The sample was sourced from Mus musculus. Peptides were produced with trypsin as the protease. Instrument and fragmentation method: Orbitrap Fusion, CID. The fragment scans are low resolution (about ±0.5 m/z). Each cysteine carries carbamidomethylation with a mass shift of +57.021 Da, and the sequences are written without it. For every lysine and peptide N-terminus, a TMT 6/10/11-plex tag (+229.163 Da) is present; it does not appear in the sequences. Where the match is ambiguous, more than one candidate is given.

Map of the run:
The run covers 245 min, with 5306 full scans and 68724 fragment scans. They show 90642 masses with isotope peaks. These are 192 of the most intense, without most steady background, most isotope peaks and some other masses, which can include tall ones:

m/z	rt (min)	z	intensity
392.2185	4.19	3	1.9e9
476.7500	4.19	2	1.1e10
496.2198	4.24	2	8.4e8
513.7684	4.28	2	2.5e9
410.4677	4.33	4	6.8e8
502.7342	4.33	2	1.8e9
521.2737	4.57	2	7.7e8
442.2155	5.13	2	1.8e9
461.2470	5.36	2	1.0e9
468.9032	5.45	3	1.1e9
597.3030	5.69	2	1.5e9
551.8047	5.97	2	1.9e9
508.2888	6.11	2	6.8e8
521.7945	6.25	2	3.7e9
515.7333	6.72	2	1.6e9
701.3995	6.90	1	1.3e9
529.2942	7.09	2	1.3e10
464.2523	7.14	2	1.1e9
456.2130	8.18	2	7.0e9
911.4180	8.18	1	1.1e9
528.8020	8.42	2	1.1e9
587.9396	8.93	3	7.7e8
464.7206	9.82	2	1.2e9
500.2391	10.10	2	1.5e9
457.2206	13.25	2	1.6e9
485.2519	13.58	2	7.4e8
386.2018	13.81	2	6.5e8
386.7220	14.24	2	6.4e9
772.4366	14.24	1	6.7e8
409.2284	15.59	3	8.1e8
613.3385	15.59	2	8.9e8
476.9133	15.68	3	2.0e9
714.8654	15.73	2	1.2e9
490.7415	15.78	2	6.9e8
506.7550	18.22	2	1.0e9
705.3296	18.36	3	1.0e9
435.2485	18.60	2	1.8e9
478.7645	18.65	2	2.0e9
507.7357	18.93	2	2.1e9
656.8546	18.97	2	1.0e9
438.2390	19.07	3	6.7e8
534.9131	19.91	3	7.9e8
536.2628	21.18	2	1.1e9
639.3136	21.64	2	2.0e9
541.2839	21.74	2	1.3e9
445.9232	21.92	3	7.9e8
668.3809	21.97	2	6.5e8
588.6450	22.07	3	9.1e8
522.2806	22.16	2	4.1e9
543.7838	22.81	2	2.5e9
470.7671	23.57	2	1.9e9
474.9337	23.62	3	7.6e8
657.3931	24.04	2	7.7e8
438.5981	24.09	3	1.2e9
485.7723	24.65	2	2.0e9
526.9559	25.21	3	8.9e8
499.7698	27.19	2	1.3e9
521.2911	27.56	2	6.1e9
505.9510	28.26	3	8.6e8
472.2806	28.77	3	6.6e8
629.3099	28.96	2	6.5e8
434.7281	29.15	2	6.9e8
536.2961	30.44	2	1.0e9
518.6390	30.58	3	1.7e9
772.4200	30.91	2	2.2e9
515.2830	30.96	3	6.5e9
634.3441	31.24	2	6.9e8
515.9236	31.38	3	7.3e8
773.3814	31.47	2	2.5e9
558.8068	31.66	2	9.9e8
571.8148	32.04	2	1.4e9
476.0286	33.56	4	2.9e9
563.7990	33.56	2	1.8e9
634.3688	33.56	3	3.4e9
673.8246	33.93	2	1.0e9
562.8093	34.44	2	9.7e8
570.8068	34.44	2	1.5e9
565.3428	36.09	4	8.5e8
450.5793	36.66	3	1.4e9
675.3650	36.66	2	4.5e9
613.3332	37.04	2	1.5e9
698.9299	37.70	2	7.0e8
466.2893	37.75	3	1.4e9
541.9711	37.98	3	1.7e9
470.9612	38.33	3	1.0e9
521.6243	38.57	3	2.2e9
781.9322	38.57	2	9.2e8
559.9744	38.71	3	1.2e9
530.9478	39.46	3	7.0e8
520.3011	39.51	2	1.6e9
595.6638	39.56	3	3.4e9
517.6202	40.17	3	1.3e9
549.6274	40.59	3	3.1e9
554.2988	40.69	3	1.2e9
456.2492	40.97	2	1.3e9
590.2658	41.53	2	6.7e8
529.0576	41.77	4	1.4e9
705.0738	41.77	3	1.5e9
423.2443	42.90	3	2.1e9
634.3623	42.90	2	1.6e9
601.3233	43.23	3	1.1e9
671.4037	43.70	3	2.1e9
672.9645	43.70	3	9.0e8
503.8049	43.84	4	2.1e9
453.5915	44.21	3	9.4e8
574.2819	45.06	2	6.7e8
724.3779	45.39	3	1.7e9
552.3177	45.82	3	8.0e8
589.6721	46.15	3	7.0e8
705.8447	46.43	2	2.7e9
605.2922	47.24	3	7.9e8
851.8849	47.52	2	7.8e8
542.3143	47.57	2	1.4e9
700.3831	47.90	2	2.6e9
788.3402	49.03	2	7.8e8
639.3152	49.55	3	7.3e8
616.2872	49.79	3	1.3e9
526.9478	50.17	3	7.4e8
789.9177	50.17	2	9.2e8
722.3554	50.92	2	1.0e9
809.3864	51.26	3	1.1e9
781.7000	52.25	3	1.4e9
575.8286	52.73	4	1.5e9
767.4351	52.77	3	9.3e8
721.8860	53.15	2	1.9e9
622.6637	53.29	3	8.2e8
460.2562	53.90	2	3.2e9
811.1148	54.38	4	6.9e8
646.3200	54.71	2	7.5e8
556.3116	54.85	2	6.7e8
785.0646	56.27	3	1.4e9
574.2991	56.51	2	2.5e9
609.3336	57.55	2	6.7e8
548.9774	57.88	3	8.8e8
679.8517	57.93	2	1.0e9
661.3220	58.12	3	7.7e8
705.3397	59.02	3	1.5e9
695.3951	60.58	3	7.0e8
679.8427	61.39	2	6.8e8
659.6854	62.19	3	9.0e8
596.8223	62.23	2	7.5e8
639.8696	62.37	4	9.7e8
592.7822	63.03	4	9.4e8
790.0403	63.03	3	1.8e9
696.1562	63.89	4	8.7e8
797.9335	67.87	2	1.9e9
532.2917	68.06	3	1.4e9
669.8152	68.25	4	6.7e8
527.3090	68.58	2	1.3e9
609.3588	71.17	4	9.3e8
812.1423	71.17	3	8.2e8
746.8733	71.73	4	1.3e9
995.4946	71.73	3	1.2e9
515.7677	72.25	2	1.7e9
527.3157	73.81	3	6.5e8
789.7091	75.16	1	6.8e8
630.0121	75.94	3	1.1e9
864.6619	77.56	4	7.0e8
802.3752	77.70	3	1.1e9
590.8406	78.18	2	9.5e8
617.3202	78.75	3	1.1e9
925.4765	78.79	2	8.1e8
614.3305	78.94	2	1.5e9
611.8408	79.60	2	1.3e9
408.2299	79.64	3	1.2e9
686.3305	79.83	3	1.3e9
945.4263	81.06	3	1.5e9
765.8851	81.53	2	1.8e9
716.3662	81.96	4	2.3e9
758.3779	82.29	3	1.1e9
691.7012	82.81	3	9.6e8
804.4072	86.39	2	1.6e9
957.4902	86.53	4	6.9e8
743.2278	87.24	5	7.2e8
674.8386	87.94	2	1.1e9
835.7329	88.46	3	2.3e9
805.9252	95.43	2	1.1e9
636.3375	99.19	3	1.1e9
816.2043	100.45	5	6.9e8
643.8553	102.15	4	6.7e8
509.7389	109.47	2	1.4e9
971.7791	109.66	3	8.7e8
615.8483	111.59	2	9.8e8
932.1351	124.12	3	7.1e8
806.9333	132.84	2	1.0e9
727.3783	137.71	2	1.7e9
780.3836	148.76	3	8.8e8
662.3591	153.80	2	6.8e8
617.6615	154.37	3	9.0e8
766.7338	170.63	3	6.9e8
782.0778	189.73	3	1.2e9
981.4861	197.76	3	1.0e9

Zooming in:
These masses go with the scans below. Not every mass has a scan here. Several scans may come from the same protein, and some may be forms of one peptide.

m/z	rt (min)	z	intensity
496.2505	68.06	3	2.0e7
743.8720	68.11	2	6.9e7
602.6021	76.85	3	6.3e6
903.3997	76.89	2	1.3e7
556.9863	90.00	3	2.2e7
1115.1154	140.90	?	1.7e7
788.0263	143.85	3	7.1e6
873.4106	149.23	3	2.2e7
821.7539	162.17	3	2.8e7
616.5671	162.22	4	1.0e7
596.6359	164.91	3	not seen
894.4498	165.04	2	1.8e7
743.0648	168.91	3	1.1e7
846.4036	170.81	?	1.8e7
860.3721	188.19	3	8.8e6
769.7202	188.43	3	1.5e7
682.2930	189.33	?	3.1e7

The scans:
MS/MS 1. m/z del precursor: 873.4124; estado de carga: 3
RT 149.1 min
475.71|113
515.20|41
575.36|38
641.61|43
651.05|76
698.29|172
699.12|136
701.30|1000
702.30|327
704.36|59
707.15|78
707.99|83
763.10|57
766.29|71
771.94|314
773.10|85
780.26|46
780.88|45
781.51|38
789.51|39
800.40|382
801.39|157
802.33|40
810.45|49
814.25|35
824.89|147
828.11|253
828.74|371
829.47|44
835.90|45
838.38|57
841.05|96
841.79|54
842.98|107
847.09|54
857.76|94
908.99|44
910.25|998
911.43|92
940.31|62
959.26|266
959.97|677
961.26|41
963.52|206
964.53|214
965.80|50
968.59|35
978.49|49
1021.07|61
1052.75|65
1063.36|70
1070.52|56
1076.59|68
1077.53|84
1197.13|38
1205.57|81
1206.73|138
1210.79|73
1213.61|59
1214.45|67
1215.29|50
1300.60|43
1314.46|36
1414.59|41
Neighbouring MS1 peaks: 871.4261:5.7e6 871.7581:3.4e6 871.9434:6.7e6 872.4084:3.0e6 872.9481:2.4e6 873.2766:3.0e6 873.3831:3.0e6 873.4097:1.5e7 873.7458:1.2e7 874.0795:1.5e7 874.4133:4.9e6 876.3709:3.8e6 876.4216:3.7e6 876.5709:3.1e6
Peptide matches: {"QNS[+79.9663]ATESADSIEIYVPEAQTR": "35%", "QNSAT[+79.9663]ESADSIEIYVPEAQTR": "25%", "QNSATES[+79.9663]ADSIEIYVPEAQTR": "20%"}
The fragments leave the site open.
Fragment ions for the leading candidate:
b11-H2O++ 698.29
y6 701.30
y6 iso1 702.30
b12++ 771.94
y7 800.40
y7 iso1 801.39
b13++ 828.74
parent-H3PO4+++ 841.05
b14++ or b15-H3PO4++ 910.25
b6 940.31
b16-H3PO4++ or b15++ 959.26
y8 963.52
y9 1076.59
y10 1205.57
b10 1300.60

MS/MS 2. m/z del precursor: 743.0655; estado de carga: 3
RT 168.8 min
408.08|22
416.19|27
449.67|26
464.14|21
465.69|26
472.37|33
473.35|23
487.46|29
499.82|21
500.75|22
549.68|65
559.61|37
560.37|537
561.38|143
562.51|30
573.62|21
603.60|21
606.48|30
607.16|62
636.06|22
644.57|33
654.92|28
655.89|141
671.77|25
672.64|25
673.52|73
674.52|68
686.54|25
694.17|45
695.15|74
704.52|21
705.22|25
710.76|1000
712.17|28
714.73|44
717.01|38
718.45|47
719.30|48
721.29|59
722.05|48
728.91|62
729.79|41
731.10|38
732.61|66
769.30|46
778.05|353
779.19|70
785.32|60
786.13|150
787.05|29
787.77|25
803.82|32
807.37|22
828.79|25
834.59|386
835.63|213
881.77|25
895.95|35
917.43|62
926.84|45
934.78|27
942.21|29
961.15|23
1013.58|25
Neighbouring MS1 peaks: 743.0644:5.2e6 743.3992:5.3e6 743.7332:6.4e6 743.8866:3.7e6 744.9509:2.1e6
Peptide matches: {"SLDRLDS[+79.9663]VDMLLPSK": "95%"}
Fragment ions:
b7-H3PO4++ 499.82
y3 560.37
y3 iso1 561.38
b9++ 655.89
parent-H3PO4+++ 710.76
b11-H3PO4++ 728.91
b11++ 778.05
b12++ 834.59

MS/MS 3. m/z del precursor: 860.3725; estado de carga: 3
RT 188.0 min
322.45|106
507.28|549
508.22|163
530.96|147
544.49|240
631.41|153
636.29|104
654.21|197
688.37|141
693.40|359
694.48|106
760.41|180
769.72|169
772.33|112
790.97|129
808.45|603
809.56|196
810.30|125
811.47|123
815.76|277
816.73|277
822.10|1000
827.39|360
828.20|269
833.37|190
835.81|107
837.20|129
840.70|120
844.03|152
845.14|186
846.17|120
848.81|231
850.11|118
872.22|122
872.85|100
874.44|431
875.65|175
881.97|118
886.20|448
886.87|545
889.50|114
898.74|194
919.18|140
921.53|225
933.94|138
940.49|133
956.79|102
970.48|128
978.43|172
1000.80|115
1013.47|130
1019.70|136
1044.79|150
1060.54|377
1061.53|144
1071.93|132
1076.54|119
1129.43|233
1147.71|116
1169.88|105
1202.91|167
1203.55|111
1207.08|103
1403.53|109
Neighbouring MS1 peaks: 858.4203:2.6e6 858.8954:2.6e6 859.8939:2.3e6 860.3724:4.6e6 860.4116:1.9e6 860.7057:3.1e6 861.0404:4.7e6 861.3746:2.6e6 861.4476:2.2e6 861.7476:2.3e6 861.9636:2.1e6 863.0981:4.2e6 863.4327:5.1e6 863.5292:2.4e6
Peptide matches: {"SNISGWWSS[+79.9663]DDNLDGEGGAFR": "90%", "SNISGWWS[+79.9663]SDDNLDGEGGAFR": "10%"}
The fragments leave the site open.
Fragment ions for the leading candidate:
y5 507.28
y5 iso1 508.22
b3 544.49
b4 631.41
y6 636.29
b5 688.37
y7 693.40
y7 iso1 694.48
y14++ 760.41
y8 808.45
y8 iso1 809.56
parent-H3PO4+++ 827.39
b6 874.44
b13++ 886.87
y9 921.53
b7 1060.54
b7 iso1 1061.53
b19++ 1129.43
b8 1147.71

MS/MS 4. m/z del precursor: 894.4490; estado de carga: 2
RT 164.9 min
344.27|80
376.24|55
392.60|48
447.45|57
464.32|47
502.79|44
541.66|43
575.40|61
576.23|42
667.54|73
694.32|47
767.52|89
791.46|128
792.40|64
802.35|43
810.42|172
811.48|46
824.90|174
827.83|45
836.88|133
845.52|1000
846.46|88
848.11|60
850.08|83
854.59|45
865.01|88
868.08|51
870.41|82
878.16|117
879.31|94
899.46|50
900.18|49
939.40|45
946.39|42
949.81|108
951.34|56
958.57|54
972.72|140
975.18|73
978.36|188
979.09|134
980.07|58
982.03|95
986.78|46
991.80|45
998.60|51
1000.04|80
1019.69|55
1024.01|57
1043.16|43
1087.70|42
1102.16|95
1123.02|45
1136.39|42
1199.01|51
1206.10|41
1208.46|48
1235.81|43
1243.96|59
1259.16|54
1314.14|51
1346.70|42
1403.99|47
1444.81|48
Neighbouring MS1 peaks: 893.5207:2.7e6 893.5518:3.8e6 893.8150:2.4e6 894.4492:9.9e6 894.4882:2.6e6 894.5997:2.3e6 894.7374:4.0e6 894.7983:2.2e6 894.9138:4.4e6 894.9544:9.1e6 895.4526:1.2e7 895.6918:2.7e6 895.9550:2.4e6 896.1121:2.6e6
Peptide matches: {"NPYLLS[+79.9663]PTEAFAR": "90%"}
Fragment ions:
b1 344.27
y3-NH3 376.24
y4 464.32
y5-H2O 575.40
y6 694.32
y7 791.46
y7 iso1 792.40
a5 802.35
parent-H3PO4++ 845.52
b6-H3PO4 899.46
y8 958.57
y12-H3PO4 1346.70

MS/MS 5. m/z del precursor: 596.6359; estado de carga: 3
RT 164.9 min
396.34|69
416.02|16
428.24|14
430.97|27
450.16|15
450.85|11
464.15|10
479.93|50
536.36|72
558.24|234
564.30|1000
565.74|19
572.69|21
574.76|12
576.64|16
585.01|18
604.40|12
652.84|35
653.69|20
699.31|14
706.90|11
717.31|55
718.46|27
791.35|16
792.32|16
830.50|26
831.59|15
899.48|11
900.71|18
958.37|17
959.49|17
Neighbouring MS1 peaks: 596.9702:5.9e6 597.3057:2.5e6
Peptide matches: {"NPYLLS[+79.9663]PTEAFAR": "90%"}
Fragment ions:
y7++ 396.34
y8-H3PO4++ 430.97
y8++ 479.93
y9++ 536.36
parent-H3PO4+++ 564.30
b4 717.31
b4 iso1 718.46
b5 830.50
b5 iso1 831.59
b6-H3PO4 899.48

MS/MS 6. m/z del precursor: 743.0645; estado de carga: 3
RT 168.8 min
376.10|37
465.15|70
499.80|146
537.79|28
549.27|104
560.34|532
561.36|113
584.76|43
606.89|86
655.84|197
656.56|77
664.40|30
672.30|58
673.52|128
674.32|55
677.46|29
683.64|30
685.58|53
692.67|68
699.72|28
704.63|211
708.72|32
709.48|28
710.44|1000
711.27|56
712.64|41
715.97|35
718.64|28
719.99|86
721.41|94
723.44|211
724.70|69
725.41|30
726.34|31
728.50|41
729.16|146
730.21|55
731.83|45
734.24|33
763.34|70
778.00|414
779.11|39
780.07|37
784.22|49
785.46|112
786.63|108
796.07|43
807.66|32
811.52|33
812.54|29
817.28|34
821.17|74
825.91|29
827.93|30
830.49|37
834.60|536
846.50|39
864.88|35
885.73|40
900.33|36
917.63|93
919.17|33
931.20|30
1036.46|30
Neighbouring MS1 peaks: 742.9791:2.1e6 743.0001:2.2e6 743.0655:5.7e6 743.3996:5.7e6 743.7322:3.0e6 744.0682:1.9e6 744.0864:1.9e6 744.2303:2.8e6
Same precursor as scan 2 and at about the same time. The peaks in common include that scan's b9++, b11++, b12++ and y3.
Peptide matches: {"SLDRLDS[+79.9663]VDMLLPSK": "95%"}
Fragment ions:
b7-H3PO4++ 499.80
y3 560.34
y3 iso1 561.36
b9-H3PO4++ 606.89
b9++ 655.84
y4 673.52
parent-H3PO4+++ 710.44
b10++ 721.41
b11-H3PO4++ 729.16
b11++ 778.00
b12-H3PO4++ 785.46
b12++ 834.60
y6 917.63

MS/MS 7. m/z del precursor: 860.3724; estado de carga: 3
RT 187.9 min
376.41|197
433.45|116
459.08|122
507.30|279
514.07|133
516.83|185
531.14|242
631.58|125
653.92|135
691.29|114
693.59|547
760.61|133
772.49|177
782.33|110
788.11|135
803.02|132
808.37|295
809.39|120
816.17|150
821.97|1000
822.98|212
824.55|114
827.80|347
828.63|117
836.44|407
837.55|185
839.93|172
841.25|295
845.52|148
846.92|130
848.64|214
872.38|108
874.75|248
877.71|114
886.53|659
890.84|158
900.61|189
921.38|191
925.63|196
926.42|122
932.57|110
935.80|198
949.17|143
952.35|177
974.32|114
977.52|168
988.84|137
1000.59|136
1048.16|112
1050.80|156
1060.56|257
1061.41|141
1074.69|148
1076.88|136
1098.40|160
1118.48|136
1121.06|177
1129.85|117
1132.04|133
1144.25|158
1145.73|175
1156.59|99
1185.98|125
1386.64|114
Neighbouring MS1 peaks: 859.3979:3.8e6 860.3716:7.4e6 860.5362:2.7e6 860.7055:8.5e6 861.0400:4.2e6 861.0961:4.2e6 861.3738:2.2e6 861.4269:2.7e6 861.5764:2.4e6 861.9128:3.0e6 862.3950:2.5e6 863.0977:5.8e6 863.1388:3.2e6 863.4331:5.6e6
The same precursor as scan 3 and at about the same time. The peaks in common include scan 3's b4, b7, b13++, y5, y7, y8, y9 and y14++.
Peptide matches: {"SNISGWWSS[+79.9663]DDNLDGEGGAFR": "50%", "SNISGWWS[+79.9663]SDDNLDGEGGAFR": "40%"}
The fragments leave the site open.
Fragment ions for the leading candidate:
y5 507.30
b4 631.58
y7 693.59
y14++ 760.61
y8 808.37
y8 iso1 809.39
parent-H3PO4+++ 827.80
b13++ 886.53
y9 921.38
b7 1060.56
b7 iso1 1061.41
y20++ 1132.04

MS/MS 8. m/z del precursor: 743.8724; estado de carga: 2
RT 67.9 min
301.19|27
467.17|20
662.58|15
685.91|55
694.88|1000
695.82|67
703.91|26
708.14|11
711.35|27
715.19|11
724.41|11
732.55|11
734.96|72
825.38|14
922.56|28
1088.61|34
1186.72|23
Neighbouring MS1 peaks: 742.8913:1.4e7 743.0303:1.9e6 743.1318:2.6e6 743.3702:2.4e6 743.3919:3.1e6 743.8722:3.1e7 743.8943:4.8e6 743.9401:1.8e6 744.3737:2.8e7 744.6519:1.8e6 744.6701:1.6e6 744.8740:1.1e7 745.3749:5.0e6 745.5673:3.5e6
Peptide matches: {"APS[+79.9663]MEGTAGK": "90%"}
Fragment ions:
b1 301.19
b3-H3PO4 467.17
parent-H3PO4++ 694.88
parent-H2O++ 734.96
b5 825.38
y7 922.56
y9-H3PO4 1088.61
y9 1186.72

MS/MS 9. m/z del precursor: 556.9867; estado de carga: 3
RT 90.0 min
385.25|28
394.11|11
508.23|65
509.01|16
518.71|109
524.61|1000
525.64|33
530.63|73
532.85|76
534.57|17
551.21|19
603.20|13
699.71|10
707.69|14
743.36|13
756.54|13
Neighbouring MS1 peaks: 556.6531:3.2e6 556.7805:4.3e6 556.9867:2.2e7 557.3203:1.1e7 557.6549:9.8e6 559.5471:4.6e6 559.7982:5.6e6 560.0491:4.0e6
Peptide matches: {"KLS[+79.9663]SIGIQER": "45%", "KLSS[+79.9663]IGIQER": "15%"}
The fragments leave the site open.
Fragment ions for the leading candidate:
b3-H3PO4++ 385.25
parent-H3PO4+++ 524.61
y9-H2O++ 532.85

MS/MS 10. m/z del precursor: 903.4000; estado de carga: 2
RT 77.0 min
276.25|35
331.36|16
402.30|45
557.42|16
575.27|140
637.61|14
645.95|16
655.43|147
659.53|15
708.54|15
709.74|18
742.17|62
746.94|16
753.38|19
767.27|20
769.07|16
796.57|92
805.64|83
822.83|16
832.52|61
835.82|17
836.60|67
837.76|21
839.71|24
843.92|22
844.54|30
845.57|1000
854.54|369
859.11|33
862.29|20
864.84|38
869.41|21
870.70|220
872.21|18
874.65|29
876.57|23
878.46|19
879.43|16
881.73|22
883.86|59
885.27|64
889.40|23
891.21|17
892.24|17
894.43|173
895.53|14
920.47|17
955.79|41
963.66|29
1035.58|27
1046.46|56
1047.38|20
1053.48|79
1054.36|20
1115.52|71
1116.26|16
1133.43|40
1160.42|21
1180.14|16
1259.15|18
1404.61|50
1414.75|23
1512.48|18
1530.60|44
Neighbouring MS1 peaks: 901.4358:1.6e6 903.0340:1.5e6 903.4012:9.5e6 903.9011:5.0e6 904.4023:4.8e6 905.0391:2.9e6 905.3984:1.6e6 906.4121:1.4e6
Peptide matches: {"TAPSS[+79.9663]PLTS[+79.9663]PSDTR": "80%", "TAPS[+79.9663]SPLTS[+79.9663]PSDTR": "15%", "TAPSS[+79.9663]PLT[+79.9663]SPSDTR": "5%"}
The fragments leave the site open.
Fragment ions for the leading candidate:
y2 276.25
b2 402.30
y5 575.27
b5-H3PO4 655.43
y6 742.17
b5 753.38
b6-H2O 832.52
parent-H3PO4++ 854.54
parent-H2O++ 894.43
b7 963.66
y9-H2O 1035.58
b8-H2O 1046.46
b8-H2O iso1 1047.38
y9 1053.48
y9 iso1 1054.36
b9-H3PO4 1133.43
y12 1404.61
b12 1530.60

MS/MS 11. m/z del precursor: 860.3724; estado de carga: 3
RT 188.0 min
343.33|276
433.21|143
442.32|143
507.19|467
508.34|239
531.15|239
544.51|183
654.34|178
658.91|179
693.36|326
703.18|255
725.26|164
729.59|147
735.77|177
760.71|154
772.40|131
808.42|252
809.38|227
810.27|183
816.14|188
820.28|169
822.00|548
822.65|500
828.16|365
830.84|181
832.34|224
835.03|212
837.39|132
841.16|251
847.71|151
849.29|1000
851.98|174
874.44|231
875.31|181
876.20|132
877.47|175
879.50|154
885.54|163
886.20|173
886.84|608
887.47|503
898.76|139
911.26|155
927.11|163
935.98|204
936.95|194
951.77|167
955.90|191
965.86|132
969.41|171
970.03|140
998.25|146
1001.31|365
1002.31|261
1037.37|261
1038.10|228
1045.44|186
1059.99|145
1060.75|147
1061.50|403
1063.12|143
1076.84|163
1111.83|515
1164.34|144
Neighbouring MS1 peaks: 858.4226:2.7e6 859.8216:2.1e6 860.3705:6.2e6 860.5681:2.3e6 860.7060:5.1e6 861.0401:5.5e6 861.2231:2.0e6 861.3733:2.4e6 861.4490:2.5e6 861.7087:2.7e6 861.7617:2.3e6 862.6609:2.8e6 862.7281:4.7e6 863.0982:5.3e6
Peptide matches: {"SNISGWWSS[+79.9663]DDNLDGEGGAFR": "45%", "SNISGWWS[+79.9663]SDDNLDGEGGAFR": "40%"}
The fragments leave the site open.
Fragment ions for the leading candidate:
y4-NH3 433.21
y5 507.19
b3 544.51
y7 693.36
y8 808.42
parent-H3PO4+++ 828.16
b13-H3PO4++ 837.39
b6 874.44
b13++ 886.84

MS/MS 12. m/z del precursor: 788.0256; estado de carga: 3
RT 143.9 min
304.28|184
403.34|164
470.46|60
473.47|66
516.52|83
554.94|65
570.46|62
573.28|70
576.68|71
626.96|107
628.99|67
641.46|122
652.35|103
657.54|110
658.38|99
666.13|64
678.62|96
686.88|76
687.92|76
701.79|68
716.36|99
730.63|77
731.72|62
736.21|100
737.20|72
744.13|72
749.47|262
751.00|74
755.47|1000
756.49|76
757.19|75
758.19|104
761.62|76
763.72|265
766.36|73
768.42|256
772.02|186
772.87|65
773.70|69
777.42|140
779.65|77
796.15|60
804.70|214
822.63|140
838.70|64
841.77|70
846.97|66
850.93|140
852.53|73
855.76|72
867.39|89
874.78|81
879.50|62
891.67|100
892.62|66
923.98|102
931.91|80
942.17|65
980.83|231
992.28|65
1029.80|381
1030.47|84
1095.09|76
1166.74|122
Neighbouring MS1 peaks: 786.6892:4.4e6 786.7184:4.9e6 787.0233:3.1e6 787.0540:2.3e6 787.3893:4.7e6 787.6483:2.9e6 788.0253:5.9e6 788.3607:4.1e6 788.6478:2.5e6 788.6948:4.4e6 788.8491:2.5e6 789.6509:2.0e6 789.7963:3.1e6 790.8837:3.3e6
Peptide matches: {"GLVAAYSGDS[+79.9663]DNEEELVER": "75%", "GLVAAYS[+79.9663]GDSDNEEELVER": "10%"}
The fragments leave the site open.
Fragment ions for the leading candidate:
y2 304.28
y3 403.34
y4 516.52
b4 570.46
b5 641.46
y12++ 736.21
parent-H3PO4+++ 755.47
b6 804.70
b7 891.67
b7 iso1 892.62
b16++ or b17-H3PO4++ 980.83
b17++ or y18-H2O++ 1029.80

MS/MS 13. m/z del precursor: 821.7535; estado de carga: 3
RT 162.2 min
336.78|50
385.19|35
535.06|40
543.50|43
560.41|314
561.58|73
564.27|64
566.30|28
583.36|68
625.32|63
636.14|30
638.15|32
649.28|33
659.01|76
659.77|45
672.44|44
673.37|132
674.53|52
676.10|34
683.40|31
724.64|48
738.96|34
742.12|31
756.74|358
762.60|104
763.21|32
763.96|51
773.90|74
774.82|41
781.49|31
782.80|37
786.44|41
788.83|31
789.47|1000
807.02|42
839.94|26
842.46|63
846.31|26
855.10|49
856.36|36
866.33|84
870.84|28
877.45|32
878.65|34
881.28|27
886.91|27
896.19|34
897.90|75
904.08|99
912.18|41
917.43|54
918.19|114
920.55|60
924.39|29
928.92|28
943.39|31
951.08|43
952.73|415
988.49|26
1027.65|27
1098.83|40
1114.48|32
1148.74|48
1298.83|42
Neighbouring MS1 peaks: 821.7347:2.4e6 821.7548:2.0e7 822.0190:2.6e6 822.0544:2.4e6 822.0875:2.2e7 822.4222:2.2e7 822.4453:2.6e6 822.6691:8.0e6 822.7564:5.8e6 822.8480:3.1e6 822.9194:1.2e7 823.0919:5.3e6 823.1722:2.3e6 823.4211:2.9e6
Against scan 2, this peptide measures about 236.06 Da heavier. Recurring here: scan 2's y3. Shifted by that mass, divided by the ion's charge: scan 2's b9++ to 773.90 (b10++ here), b12++ to 952.73 (b13++ here).
Peptide matches: {"RS[+79.9663]LDRLDS[+79.9663]VDMLLPSK": "99%"}
Fragment ions:
y3 560.41
y3 iso1 561.58
y8++ 566.30
b3-NH3 649.28
y4 673.37
y4 iso1 674.53
b4-H3PO4 683.40
y11++ 763.96
b10++ 773.90
y5 786.44
parent-H3PO4+++ 789.47
y6 917.43
b13++ 952.73

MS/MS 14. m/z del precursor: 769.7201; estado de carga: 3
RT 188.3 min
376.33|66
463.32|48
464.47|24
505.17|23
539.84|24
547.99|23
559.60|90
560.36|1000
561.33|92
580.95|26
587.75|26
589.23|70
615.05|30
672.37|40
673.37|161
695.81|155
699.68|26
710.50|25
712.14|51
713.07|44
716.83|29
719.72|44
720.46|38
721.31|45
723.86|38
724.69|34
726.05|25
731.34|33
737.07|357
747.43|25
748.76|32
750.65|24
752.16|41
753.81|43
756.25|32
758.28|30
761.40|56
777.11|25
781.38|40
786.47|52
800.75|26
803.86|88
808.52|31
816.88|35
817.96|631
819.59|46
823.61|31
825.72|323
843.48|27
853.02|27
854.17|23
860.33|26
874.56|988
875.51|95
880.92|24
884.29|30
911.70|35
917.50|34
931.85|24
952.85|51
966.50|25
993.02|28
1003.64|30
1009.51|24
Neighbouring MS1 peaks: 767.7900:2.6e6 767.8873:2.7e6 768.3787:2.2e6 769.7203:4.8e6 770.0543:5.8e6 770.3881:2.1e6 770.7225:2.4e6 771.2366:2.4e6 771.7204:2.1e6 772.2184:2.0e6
Relative to scan 2, the neutral mass is about 79.96 Da heavier. Shared peaks include that scan's y3. Moved by the same mass, divided by the ion's charge: scan 2's b9++ to 695.81, b11++ to 817.96, b12++ to 874.56.
Peptide matches: {"S[+79.9663]LDRLDS[+79.9663]VDMLLPSK": "99%"}
Fragment ions:
y1 376.33
y2 463.32
b7-H3PO4++ 539.84
y3 560.36
y3 iso1 561.33
y4 673.37
b9++ 695.81
parent-H3PO4+++ 737.07
b4 781.38
y5 786.47
b11++ 817.96
b12-H3PO4++ 825.72
b12++ 874.56
b6 1009.51

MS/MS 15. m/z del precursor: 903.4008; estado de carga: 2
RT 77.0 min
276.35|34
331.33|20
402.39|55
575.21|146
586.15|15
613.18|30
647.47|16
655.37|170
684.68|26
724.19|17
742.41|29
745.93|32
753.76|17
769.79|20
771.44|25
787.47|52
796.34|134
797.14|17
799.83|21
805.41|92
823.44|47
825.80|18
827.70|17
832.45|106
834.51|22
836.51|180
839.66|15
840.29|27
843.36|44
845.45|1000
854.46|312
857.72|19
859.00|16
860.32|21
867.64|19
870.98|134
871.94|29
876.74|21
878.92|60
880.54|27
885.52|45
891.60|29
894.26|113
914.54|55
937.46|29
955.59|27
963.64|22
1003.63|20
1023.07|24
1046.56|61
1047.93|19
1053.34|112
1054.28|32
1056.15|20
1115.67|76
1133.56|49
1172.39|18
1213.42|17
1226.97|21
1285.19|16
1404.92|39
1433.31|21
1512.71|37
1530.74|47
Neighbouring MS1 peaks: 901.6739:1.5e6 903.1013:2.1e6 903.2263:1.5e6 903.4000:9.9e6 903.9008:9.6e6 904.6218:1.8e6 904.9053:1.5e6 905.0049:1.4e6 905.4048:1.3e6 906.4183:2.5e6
Peptide matches: {"TAPSS[+79.9663]PLTS[+79.9663]PSDTR": "90%"}
Fragment ions:
y2 276.35
b1 331.33
b2 402.39
y5 575.21
b5-H3PO4 655.37
y6 742.41
b6-H2O 832.45
y7 843.36
parent-H3PO4++ 854.46
parent-H2O++ 894.26
y9-H3PO4 955.59
b7 963.64
b8-H2O 1046.56
y9 1053.34
y9 iso1 1054.28
b9-H3PO4 1133.56
b12-H2O 1512.71
b12 1530.74

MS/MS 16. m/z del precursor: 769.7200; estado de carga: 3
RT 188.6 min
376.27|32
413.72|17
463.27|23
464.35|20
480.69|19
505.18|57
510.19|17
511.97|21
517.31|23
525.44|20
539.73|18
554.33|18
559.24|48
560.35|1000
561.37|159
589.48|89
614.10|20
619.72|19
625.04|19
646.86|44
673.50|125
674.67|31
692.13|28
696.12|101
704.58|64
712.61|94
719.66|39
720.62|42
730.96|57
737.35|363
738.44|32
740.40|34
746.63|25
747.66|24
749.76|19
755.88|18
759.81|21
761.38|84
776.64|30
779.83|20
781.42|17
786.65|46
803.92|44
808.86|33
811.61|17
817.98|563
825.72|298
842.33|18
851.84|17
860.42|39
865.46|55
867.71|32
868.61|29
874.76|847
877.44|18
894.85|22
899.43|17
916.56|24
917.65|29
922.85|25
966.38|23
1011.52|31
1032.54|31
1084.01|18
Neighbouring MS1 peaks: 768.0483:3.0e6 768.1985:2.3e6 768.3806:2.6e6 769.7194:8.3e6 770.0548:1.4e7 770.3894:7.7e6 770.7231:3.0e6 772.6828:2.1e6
The same precursor as scan 14 and at about the same time. Recurring here: scan 14's b9++, b11++, b12++, y1, y2, y3, y4 and y5.
Peptide matches: {"S[+79.9663]LDRLDS[+79.9663]VDMLLPSK": "99%"}
Fragment ions:
y1 376.27
y2 463.27
y3 560.35
y3 iso1 561.37
b9-H3PO4++ 646.86
y4 673.50
y4 iso1 674.67
b9++ 696.12
b10-H3PO4++ 712.61
parent-H3PO4+++ 737.35
b10++ 761.38
y5 786.65
b11++ 817.98
b12-H3PO4++ 825.72
b12++ 874.76
y7 1032.54

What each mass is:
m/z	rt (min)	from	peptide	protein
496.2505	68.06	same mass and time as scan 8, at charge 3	APS[+79.9663]MEGTAGK	Dlgap4
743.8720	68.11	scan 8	APS[+79.9663]MEGTAGK	Dlgap4
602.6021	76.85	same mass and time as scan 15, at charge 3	TAPSS[+79.9663]PLTS[+79.9663]PSDTR	Tex2
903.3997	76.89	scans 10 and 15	TAPSS[+79.9663]PLTS[+79.9663]PSDTR	Tex2
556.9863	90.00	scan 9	KLS[+79.9663]SIGIQER (only a guess)	a variant or close relative of Dlgap4, if the peptide is right
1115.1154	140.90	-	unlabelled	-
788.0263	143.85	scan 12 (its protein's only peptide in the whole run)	GLVAAYSGDS[+79.9663]DNEEELVER (site uncertain)	Rbm5 (rests on one peptide)
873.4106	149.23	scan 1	QNS[+79.9663]ATESADSIEIYVPEAQTR (site uncertain)	Dlgap4
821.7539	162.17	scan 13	RS[+79.9663]LDRLDS[+79.9663]VDMLLPSK	Dlgap4
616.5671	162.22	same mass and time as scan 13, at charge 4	RS[+79.9663]LDRLDS[+79.9663]VDMLLPSK	Dlgap4
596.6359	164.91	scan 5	NPYLLS[+79.9663]PTEAFAR	Dlgap4
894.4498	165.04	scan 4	NPYLLS[+79.9663]PTEAFAR	Dlgap4
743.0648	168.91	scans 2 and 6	SLDRLDS[+79.9663]VDMLLPSK	Dlgap4
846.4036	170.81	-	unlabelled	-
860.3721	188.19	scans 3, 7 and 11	SNISGWWSS[+79.9663]DDNLDGEGGAFR (site uncertain)	Dlgap4
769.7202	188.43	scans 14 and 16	S[+79.9663]LDRLDS[+79.9663]VDMLLPSK	Dlgap4
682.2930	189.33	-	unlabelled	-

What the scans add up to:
- Scans 1, 2, 3, 4, 5, 6, 7, 8, 11, 13, 14 and 16: 6 peptides of Disks large-associated protein 4 (Dlgap4, B1AZP2). These scans cover residues 30-42, 154-163, 199-219, 414-429 and 971-991 of its 992 residues. Scan 9 may belong here too.